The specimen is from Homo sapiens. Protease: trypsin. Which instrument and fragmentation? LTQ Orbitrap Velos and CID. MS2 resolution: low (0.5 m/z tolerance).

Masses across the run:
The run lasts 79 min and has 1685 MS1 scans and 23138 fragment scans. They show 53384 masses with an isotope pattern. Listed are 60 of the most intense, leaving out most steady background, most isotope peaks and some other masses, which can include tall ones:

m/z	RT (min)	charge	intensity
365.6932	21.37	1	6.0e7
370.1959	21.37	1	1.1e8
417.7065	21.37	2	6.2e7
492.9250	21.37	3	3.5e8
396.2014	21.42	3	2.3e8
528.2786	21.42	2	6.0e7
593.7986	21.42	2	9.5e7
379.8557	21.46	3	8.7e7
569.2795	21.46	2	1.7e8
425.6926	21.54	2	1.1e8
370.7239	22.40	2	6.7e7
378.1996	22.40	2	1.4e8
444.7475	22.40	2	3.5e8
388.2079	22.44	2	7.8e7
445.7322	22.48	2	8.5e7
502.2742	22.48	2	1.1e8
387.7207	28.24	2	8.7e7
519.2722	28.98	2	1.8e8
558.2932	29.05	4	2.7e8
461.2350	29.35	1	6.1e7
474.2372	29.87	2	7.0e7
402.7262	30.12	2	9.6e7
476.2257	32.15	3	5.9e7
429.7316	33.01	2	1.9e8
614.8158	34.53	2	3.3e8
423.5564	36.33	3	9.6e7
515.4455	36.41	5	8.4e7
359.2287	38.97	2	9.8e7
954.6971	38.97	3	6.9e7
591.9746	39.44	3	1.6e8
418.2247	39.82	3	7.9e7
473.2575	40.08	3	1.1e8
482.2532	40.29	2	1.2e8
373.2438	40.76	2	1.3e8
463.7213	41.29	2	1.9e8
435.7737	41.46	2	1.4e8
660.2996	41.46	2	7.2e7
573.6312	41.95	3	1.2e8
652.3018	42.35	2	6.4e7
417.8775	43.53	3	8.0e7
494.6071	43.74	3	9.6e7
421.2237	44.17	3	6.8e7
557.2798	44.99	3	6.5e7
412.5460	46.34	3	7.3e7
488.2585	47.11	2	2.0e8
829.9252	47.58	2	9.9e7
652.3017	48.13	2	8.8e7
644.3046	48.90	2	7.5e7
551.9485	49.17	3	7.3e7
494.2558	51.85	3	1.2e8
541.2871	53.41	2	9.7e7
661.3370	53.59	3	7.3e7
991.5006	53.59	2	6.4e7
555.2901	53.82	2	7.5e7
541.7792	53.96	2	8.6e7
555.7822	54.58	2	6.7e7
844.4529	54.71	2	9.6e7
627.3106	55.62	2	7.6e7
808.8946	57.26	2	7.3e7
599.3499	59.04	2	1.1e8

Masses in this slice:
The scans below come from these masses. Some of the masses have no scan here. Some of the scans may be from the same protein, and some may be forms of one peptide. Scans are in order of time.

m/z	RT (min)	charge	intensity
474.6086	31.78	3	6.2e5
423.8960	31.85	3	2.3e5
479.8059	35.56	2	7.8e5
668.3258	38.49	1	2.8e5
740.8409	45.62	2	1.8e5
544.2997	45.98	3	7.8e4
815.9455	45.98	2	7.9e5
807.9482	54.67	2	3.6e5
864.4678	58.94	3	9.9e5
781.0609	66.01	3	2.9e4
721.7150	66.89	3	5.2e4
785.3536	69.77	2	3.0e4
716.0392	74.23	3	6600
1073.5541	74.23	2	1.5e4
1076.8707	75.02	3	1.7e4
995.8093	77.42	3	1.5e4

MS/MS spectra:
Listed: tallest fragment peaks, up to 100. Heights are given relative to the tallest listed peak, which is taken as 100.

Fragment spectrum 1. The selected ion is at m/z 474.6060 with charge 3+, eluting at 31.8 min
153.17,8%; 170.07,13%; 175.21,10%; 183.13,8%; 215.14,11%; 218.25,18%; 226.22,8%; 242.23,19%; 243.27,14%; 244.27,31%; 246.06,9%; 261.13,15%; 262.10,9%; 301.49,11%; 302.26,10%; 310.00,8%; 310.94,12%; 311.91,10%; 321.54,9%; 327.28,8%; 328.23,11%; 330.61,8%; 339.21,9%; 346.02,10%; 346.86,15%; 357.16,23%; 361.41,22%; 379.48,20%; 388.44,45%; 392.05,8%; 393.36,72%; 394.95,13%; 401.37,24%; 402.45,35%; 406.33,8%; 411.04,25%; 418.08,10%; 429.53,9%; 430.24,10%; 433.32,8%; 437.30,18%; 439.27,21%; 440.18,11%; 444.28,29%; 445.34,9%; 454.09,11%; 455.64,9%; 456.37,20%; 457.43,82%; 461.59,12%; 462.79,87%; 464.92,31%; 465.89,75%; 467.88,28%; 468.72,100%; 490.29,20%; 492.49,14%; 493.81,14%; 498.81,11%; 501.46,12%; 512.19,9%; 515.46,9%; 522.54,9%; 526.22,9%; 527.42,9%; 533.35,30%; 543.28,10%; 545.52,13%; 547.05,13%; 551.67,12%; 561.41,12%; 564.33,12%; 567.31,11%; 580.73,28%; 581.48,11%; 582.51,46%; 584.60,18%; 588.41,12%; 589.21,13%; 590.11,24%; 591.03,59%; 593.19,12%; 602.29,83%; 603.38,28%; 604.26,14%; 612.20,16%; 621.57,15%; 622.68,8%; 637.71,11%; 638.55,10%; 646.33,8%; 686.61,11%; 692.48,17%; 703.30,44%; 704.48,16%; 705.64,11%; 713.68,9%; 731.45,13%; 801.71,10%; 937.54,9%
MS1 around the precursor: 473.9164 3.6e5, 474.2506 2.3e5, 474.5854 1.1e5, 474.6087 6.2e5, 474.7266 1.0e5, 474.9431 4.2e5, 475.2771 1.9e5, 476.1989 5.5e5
Leading candidate: LKHLEAQGTSLPK (0.99)
Protein: Nucleolus and neural progenitor protein (NEPRO, Q6NW34)
What each peak is:
parent-H2O(3+) 468.72
y6 602.29
y9(2+) 465.89
y11(2+) 591.03
y2 244.27
b10(2+) 533.35
y4 444.28
y8(2+) 401.37
y3 357.16
b8(2+) 439.27
b2 242.23
b6 692.48
b6(2+) 346.86
y4 13C 445.34
y10(2+) 522.54

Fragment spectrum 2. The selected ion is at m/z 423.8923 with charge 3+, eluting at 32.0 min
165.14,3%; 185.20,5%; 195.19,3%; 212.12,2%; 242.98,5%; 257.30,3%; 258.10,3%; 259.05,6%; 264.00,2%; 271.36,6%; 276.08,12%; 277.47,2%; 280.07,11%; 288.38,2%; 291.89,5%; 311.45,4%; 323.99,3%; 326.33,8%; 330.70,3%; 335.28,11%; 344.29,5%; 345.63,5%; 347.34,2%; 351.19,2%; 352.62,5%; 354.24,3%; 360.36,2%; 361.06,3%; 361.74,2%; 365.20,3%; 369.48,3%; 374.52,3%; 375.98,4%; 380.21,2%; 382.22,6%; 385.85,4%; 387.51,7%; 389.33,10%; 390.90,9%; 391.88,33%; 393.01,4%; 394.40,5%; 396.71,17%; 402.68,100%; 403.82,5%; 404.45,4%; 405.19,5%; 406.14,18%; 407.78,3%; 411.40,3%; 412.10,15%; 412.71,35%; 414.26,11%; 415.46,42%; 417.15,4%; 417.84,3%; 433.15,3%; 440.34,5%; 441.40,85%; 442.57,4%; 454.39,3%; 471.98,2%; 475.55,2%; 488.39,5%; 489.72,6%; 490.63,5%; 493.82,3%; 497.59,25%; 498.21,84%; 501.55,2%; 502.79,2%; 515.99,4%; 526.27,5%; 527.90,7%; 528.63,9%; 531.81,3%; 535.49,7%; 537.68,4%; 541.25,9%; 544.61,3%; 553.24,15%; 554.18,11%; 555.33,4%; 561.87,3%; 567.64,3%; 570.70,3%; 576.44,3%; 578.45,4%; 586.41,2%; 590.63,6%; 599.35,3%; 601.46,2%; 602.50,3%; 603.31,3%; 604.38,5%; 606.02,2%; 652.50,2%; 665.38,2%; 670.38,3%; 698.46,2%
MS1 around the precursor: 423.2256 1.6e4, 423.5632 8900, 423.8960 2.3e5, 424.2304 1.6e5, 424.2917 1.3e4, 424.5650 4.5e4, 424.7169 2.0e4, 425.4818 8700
Leading candidate: M[Oxidation]QIVLQGHATR (0.99)
Protein: Zinc finger protein 143 (ZNF143, P52747)
What each peak is:
y8(2+) 441.40
y7(2+) 391.88
b9(2+) or y9(2+) 497.59
y2 or b2 276.08
y6(2+) 335.28
b3 389.33
y5 541.25
y6-H2O(2+) or y9-H2O(3+) 326.33

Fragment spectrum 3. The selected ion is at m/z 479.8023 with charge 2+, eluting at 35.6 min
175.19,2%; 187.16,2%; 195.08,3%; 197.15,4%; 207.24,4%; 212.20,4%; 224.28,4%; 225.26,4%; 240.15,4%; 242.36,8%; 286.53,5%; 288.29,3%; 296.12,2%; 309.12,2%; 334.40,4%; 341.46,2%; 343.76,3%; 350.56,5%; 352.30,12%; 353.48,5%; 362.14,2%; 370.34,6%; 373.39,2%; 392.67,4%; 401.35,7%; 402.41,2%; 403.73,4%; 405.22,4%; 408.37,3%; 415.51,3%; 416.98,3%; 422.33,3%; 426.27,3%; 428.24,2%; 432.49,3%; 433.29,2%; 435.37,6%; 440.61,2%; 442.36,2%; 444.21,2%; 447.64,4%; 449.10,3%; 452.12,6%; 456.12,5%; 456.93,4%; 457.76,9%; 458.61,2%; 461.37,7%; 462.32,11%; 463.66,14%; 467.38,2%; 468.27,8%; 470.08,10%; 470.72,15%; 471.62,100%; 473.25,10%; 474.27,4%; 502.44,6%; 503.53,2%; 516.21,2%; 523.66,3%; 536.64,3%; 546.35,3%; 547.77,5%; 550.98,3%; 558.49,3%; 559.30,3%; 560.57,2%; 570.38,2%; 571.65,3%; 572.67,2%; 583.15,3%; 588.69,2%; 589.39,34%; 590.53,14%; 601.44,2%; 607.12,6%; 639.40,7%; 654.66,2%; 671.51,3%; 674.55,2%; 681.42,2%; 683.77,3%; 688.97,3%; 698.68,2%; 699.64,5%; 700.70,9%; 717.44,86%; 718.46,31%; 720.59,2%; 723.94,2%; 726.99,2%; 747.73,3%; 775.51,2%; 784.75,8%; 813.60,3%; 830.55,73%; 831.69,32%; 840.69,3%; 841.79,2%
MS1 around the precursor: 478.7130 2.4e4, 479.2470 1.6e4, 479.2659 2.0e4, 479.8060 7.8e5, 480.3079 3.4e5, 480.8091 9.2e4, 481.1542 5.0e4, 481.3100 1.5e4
Leading candidate: KLQSTLLR (0.99)
Protein: Nucleolus and neural progenitor protein (NEPRO, Q6NW34)
What each peak is:
y6 717.44
y7 830.55
y5 589.39
y7 13C 831.69
y6 13C 718.46
parent-H2O(2+) 470.72
y5 13C 590.53
b3-H2O 352.30
b7 784.75
b2 242.36
y3 401.35
y4 502.44
b3 370.34
b2-NH3 225.26
b2-H2O 224.28
y2 288.29
b5 558.49
b6 671.51
y3 13C 402.41
y1 175.19
y4 13C 503.53

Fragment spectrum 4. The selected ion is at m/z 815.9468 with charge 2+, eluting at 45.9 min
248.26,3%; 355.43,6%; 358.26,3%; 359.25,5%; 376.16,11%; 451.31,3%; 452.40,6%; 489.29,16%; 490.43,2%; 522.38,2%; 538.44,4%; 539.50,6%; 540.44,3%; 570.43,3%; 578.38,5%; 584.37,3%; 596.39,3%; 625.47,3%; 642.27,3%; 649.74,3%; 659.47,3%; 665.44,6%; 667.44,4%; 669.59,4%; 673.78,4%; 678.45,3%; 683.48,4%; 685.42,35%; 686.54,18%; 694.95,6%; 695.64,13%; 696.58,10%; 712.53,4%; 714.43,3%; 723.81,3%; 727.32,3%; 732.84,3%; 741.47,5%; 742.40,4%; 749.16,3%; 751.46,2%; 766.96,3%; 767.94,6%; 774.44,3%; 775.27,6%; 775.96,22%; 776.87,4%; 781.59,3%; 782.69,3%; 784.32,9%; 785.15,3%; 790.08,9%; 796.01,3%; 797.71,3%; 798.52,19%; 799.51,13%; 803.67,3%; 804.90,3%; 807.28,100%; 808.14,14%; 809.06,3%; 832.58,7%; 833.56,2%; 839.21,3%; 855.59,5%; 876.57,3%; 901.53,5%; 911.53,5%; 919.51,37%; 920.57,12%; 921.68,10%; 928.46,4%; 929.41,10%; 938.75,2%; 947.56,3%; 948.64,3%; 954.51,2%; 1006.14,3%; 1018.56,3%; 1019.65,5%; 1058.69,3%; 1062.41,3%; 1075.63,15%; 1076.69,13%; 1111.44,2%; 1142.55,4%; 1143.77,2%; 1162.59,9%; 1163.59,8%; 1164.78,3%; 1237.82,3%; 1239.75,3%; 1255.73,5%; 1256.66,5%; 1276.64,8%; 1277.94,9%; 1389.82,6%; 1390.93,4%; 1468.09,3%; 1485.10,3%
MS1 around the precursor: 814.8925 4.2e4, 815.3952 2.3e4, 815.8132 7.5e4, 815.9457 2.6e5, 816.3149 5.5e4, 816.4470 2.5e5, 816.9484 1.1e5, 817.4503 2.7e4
Leading candidate: QLLNSGVSM[Oxidation]PVIQTK (0.99)
Protein: Nucleolus and neural progenitor protein (NEPRO, Q6NW34)
What each peak is:
parent-H2O(2+) 807.28
y8 919.51
y6 685.42
y6 13C 686.54
y4 489.29
y10 1075.63
y13(2+) 695.64
y8 13C 920.57
y3 376.16
b9-NH3 929.41
y11 1162.59
y12 1276.64
y11 13C 1163.59
y13 1389.82
y8-H2O 901.53
b12 1255.73
y3-NH3 359.25
y13 13C 1390.93
b7 712.53
y6-H2O 667.44
b9-H2O 928.46
b11 1142.55
b6-NH3 596.39
b4-H2O 451.31
y3-H2O 358.26
y9 1018.56
y2 248.26
y5-H2O 570.43
y4 13C 490.43

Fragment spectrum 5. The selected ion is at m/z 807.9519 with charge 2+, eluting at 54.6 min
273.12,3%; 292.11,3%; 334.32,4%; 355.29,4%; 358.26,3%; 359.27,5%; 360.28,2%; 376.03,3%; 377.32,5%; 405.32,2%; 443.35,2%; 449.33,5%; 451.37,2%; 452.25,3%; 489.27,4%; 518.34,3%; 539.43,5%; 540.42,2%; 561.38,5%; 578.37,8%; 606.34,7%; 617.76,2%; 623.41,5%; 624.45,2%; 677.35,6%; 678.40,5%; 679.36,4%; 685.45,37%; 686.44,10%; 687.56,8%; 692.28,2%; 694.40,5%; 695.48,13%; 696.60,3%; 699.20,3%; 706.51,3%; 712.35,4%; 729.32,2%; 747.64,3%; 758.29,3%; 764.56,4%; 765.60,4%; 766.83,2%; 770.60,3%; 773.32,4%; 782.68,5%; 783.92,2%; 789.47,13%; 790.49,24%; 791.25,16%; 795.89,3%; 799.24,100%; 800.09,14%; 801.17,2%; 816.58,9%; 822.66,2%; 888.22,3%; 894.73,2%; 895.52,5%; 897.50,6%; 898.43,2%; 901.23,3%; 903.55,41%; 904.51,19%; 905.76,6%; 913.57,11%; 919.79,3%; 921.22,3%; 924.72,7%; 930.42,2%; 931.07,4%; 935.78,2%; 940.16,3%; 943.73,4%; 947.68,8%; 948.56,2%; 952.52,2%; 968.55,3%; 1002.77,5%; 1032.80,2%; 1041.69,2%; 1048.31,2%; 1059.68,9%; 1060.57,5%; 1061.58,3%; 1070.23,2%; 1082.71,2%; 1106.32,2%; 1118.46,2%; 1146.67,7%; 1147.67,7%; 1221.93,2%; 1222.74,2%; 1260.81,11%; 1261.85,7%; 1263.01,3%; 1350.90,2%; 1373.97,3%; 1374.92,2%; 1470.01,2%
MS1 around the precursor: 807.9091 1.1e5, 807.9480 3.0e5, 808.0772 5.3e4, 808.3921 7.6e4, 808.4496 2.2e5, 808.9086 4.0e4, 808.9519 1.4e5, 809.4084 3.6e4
Relative to scan 4, this peptide measures about 15.99 Da lighter. The peaks in common include scan 4's b7, y4 and y6. Moved by the same mass: that scan's y8 to 903.55, y10 to 1059.68, y11 to 1146.67, y12 to 1260.81.
Leading candidate: QLLNSGVSMPVIQTK (0.99)
Protein: Nucleolus and neural progenitor protein (NEPRO, Q6NW34)
What each peak is:
parent-H2O(2+) 799.24
y8 903.55
y6 685.45
y8 13C 904.51
b7-NH3 695.48
b9-NH3 913.57
y12 1260.81
y6 13C 686.44
y10 1059.68
y7 816.58
y12 13C 1261.85
y11 1146.67
y3-NH3 359.27
b5-NH3 539.43
b7-H2O 694.40
y10 13C 1060.57
y4 489.27
b3 355.29
b7 712.35
y3-H2O 358.26
b7-NH3 13C 696.60
b4-H2O 451.37
b9 930.42
y10-H2O 1041.69
b5-NH3 13C 540.42

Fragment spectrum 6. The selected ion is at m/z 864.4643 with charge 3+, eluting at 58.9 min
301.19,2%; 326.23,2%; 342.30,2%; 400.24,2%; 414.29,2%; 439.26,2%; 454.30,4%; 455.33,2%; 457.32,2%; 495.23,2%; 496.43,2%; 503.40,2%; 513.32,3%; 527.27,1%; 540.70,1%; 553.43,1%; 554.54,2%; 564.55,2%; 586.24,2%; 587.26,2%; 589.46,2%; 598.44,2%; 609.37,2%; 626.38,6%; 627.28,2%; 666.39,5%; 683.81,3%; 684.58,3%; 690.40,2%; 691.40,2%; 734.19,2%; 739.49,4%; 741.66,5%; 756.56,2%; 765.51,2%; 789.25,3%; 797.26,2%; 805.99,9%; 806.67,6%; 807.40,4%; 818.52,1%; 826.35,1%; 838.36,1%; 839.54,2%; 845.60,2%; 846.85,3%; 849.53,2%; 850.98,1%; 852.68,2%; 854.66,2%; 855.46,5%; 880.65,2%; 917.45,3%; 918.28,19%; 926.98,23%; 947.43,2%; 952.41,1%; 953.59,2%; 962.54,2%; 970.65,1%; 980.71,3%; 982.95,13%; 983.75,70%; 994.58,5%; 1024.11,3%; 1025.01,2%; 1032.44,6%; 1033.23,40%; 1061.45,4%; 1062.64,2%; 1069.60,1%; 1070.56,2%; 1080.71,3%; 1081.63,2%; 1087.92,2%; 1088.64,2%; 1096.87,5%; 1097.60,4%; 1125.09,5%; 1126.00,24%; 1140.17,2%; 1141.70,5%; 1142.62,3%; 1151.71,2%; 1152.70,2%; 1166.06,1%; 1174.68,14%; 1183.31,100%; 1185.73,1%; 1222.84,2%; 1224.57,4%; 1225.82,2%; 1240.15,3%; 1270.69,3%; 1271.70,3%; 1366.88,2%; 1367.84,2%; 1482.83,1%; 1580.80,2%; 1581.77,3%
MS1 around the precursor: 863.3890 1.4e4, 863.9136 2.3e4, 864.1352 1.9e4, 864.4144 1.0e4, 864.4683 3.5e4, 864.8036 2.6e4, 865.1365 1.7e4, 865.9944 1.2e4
Leading candidate: LIDGQVIQ[Deamidated]LEDGSAAYVQHVPIPK (0.20) or LIDGQVIQLEDGSAAYVQHVPIPK isolated at M+1 (0.10)
A deamidated peptide is hard to tell from a heavier isotope of the unmodified one.
Protein: Zinc finger protein 143 (ZNF143, P52747), if the peptide is right
What each peak is (best match):
y22(2+) 1183.31
y18(2+) 983.75
y19(2+) 1033.23
y21(2+) 1126.00
y17(2+) 926.98
y17-H2O(2+) 918.28
b22(2+) 1174.68
y15(2+) 805.99
b6 626.38
y14(2+) 741.66
b7 739.49
y4 454.30
y8 917.45
y9 1080.71
y13 13C 1367.84
y13 1366.88
y10 1151.71
b6 13C 627.28
y9 13C 1081.63
y4 13C 455.33

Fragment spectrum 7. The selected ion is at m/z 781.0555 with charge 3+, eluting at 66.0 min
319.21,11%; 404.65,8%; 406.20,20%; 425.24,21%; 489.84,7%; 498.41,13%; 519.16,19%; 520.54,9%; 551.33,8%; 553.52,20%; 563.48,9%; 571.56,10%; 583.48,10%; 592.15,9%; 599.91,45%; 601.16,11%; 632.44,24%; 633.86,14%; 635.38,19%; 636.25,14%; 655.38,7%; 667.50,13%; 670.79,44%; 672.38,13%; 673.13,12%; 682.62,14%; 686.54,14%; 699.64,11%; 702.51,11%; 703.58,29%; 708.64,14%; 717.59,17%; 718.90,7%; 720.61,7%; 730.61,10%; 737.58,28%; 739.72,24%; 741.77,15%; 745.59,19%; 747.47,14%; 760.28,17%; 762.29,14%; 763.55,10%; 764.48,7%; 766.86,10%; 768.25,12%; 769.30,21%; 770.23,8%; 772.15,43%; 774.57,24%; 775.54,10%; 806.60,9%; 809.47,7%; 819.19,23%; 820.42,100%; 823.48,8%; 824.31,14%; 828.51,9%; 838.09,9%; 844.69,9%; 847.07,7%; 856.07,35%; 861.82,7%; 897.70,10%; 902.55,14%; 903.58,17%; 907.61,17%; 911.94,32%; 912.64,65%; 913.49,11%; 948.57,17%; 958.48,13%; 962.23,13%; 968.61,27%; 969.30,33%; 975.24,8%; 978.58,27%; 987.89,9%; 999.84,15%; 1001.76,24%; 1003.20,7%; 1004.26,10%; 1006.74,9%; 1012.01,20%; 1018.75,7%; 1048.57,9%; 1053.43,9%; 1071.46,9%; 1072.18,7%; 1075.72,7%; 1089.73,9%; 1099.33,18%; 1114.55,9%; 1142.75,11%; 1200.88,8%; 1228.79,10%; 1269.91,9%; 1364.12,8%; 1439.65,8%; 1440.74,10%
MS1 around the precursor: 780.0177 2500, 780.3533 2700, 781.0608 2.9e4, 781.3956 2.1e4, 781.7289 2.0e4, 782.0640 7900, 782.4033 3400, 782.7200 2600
Leading candidate: not identified

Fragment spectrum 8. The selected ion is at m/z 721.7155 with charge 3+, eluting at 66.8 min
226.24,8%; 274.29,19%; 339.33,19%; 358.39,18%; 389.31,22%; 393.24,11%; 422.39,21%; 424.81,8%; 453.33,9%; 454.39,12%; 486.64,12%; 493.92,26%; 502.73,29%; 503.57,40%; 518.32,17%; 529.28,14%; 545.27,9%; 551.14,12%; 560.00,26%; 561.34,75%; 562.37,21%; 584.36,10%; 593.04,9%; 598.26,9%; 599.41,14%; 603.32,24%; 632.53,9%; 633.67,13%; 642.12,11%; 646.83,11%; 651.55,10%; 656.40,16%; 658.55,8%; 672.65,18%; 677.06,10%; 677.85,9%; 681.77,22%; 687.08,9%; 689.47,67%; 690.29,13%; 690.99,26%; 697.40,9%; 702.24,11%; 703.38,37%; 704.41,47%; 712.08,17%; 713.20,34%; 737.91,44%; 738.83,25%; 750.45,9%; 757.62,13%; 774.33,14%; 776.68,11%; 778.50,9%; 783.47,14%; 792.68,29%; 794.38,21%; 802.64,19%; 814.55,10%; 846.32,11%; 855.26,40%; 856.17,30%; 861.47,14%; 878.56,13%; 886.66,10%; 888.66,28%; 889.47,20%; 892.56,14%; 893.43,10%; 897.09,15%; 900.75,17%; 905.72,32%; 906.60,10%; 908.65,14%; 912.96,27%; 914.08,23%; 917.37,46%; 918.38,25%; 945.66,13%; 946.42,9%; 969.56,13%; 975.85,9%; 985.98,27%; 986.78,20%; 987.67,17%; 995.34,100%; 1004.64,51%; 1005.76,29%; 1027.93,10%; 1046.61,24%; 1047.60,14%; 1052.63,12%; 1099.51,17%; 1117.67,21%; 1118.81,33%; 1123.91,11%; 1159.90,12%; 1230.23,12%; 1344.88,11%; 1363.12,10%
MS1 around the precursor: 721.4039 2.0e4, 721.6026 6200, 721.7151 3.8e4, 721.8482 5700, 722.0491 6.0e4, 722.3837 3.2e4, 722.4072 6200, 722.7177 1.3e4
Leading candidate: QPIPVQELVLEDLQDGDVR (0.99)
Protein: Neuroepithelial cell-transforming gene 1 protein (NET1, Q7Z628)
What each peak is:
b18(2+) 995.34
y5 561.34
y6 689.47
b9 1004.64
y8 917.37
b13(2+) 737.91
b8 905.72
b9 13C 1005.76
y8 13C 918.38
y9 1046.61
y3 389.31
b12(2+) 681.77
b10 1117.67
y5 13C 562.37
y7 802.64
b3 339.33
y2 274.29
y9 13C 1047.60
b17(2+) 945.66
y17(2+) 969.56
y6 13C 690.29
b8 13C 906.60
b2 226.24

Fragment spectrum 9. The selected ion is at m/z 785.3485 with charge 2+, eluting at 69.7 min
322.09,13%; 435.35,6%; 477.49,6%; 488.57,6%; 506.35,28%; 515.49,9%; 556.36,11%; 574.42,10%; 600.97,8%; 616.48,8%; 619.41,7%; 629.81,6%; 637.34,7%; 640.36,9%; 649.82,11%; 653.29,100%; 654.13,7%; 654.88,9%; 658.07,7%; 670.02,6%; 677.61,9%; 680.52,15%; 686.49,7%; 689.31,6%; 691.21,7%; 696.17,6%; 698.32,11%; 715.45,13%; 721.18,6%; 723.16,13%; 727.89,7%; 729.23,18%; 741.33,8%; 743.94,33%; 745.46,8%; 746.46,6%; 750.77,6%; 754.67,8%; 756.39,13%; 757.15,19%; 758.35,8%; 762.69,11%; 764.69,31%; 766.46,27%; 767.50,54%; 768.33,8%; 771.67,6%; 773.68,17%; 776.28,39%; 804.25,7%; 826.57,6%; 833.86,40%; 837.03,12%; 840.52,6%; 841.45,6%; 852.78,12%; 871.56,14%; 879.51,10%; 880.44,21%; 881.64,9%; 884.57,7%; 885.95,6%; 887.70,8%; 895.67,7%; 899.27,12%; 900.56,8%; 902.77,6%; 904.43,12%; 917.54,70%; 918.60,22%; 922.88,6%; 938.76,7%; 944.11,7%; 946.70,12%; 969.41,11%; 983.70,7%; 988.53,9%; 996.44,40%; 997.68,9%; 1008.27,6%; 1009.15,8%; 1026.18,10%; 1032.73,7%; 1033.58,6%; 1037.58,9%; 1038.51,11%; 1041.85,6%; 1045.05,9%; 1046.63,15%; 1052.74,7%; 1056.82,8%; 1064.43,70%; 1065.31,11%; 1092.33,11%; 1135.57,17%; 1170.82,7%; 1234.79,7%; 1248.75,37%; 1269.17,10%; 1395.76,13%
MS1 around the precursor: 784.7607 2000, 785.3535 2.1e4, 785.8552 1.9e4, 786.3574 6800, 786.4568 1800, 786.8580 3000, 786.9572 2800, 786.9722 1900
Leading candidate: ETDDIDDIFALM[Oxidation]GV (0.99)
Protein: Nucleolus and neural progenitor protein (NEPRO, Q6NW34)
What each peak is:
y6 653.29
b9 1064.43
b8 917.54
y9 996.44
parent-H2O(2+) 776.28
b11 1248.75
y5 506.35
y7 766.46
b8 13C 918.60
b10 1135.57
b9-H2O 1046.63
b12 1395.76
y3 322.09
b9 13C 1065.31
b5-H2O 556.36
b5 574.42
b7 804.25
y6 13C 654.13
b6 689.31
y4 435.35

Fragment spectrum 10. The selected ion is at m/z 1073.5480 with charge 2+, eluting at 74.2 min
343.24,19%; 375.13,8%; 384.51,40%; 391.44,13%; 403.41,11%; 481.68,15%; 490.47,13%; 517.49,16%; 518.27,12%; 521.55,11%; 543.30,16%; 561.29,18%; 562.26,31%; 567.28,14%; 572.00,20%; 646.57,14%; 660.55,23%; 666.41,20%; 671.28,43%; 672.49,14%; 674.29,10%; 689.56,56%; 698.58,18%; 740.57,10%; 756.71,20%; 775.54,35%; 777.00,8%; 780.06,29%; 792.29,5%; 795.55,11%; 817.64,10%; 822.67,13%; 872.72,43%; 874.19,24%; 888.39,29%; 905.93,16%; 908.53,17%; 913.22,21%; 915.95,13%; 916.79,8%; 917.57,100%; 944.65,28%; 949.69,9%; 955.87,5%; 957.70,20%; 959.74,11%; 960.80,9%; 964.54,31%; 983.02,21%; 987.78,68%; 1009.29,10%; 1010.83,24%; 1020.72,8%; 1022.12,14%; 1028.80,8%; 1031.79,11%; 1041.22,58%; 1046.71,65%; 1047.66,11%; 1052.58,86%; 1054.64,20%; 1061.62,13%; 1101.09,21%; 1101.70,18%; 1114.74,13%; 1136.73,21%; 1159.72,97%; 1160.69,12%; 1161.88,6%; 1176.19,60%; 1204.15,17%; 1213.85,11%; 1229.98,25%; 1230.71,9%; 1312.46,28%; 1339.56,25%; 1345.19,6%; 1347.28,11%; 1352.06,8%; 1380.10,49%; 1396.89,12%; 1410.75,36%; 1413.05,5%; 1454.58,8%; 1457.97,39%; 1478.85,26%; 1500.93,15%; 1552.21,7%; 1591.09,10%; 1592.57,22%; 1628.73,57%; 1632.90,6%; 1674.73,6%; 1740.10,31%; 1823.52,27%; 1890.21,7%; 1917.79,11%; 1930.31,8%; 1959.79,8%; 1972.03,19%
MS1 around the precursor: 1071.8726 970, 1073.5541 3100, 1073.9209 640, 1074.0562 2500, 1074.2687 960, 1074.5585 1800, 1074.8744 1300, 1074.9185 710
Relative to scan 8, this peptide measures about 17.04 Da lighter. The peaks in common include scan 8's y5, y6, y8 and y9. Shifted by that mass: that scan's b8 to 888.39, b9 to 987.78.
Leading candidate: [Gln->pyro-Glu]-QPIPVQELVLEDLQDGDVR (0.99)
Protein: Neuroepithelial cell-transforming gene 1 protein (NET1, Q7Z628)
What each peak is:
y8 917.57
y10 1159.72
b9 987.78
y9 1046.71
y14 1628.73
y6 689.56
b13 1457.97
b7 775.54
b16-H2O 1740.10
b8 888.39
b11 1229.98
y16(2+) 913.22
b18 1972.03
y5 561.29
y5-H2O 543.30
y13 1500.93
b6 646.57
a5 490.47
a4 391.44
y10 13C 1160.69
y9 13C 1047.66
y9-H2O 1028.80

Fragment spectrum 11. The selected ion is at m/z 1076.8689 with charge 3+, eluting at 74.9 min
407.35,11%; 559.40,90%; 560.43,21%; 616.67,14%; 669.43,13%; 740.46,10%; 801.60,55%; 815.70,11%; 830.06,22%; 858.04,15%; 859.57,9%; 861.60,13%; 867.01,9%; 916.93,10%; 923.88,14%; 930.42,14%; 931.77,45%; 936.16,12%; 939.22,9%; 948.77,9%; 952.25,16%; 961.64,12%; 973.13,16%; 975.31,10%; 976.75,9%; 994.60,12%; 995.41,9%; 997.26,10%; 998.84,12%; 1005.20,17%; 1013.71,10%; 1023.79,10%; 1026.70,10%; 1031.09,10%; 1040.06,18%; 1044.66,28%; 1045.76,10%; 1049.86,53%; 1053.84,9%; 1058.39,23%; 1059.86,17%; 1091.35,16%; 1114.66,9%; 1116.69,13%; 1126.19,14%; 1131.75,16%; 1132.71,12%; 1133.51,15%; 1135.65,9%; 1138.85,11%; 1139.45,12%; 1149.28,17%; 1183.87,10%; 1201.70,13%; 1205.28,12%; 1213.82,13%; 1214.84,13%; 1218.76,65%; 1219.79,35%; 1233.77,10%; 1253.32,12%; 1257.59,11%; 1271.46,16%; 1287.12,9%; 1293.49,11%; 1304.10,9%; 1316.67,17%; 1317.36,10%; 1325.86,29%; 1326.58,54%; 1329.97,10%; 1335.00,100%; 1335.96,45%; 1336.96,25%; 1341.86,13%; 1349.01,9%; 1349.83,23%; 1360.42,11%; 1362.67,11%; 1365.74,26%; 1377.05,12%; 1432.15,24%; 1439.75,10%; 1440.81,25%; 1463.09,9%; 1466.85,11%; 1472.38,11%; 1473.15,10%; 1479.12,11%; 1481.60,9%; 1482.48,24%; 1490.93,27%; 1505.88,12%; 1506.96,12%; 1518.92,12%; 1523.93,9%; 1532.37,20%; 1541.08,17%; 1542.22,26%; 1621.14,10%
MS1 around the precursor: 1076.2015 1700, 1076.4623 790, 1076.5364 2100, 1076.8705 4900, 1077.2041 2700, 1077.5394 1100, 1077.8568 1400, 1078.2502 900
Leading candidate: LKNM[Oxidation]NLEGSIQDLFELFSSNENQPLTTK isolated at M+2 (0.85) or LKNM[Oxidation]NLEGSIQ[Deamidated]DLFELFSSNENQPLTTK isolated at M+1 (0.05)
A deamidated peptide is hard to tell from a heavier isotope of the unmodified one.
Protein: Nucleolus and neural progenitor protein (NEPRO, Q6NW34)
What each peak is (best match):
b23(2+) 1335.00
y5 559.40
y11 1218.76
y7 801.60
b16(2+) 931.77
y11 13C 1219.79
y9 1044.66
y12 1365.74
y5 13C 560.43
b20(2+) 1149.28
b27(2+) 1541.08
b17(2+) 1005.20
y10 1131.75
b21(2+) 1213.82
y11-NH3 1201.70
b10 1116.69
y10 13C 1132.71
y9 13C 1045.76
b25(2+) 1439.75
y10-NH3 1114.66
b7 859.57

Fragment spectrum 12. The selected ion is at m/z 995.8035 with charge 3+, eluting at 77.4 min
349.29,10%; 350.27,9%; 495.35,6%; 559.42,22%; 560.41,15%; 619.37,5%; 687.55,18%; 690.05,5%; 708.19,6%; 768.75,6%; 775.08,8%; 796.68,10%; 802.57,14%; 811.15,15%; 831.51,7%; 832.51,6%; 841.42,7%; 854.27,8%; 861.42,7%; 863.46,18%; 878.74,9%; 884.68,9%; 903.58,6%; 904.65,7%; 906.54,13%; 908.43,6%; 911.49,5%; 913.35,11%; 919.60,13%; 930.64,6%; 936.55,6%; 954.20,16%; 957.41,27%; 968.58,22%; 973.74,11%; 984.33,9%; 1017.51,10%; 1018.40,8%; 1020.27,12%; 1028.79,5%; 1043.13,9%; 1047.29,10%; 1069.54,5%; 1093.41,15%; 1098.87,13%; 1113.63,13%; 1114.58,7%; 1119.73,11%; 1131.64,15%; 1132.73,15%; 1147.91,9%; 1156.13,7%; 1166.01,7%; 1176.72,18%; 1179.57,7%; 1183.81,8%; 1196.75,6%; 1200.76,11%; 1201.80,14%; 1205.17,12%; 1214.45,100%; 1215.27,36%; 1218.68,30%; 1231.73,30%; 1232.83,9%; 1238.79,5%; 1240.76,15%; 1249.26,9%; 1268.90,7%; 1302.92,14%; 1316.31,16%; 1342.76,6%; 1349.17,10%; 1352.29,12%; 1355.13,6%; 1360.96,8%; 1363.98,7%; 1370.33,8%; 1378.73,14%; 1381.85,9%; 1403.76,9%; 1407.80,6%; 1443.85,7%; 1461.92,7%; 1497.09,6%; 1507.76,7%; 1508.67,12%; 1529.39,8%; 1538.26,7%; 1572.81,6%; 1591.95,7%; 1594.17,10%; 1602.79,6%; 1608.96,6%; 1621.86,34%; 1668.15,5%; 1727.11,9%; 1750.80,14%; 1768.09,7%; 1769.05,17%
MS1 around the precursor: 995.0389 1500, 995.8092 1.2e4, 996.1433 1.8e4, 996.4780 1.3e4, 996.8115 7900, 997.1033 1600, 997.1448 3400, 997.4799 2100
Leading candidate: NM[Oxidation]NLEGSIQDLFELFSSNENQPLTTK (0.90)
Protein: Nucleolus and neural progenitor protein (NEPRO, Q6NW34)
What each peak is:
b21(2+) 1214.45
b11 1231.73
y11 1218.68
y5 559.42
y6 687.55
b14(2+) 811.15
y10 1131.64
b19(2+) 1093.41
b12 1378.73
y10-H2O 1113.63
b21-H2O(2+) 1205.17
y3 349.29
y18-H2O(2+) 1047.29
b15(2+) 884.68
y22(2+) 1249.26
b11 13C 1232.83
b13 1507.76
y20(2+) 1156.13
y8 930.64
b14-H2O 1602.79
b18(2+) 1028.79

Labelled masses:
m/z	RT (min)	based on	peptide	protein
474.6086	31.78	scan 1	LKHLEAQGTSLPK	NEPRO
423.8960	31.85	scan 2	M[Oxidation]QIVLQGHATR	ZNF143
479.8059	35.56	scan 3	KLQSTLLR	NEPRO
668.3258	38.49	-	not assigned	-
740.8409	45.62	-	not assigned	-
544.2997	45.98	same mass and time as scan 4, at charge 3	QLLNSGVSM[Oxidation]PVIQTK	NEPRO
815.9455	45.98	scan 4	QLLNSGVSM[Oxidation]PVIQTK	NEPRO
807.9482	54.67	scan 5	QLLNSGVSMPVIQTK	NEPRO
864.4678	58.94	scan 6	LIDGQVIQ[Deamidated]LEDGSAAYVQHVPIPK (only a guess)	ZNF143, if the peptide is right
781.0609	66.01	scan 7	not assigned	-
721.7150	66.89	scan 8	QPIPVQELVLEDLQDGDVR	NET1
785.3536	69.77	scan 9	ETDDIDDIFALM[Oxidation]GV	NEPRO
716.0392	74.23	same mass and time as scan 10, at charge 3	[Gln->pyro-Glu]-QPIPVQELVLEDLQDGDVR	NET1
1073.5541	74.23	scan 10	[Gln->pyro-Glu]-QPIPVQELVLEDLQDGDVR	NET1
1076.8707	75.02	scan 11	LKNM[Oxidation]NLEGSIQDLFELFSSNENQPLTTK isolated at M+2	NEPRO
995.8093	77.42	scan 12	NM[Oxidation]NLEGSIQDLFELFSSNENQPLTTK	NEPRO

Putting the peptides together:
- Scans 1, 3, 4, 5, 9, 11 and 12: 6 peptides of Nucleolus and neural progenitor protein (NEPRO, Q6NW34). These scans cover residues 95-122, 403-415, 460-467, 505-519 and 554-567 of its 567 residues.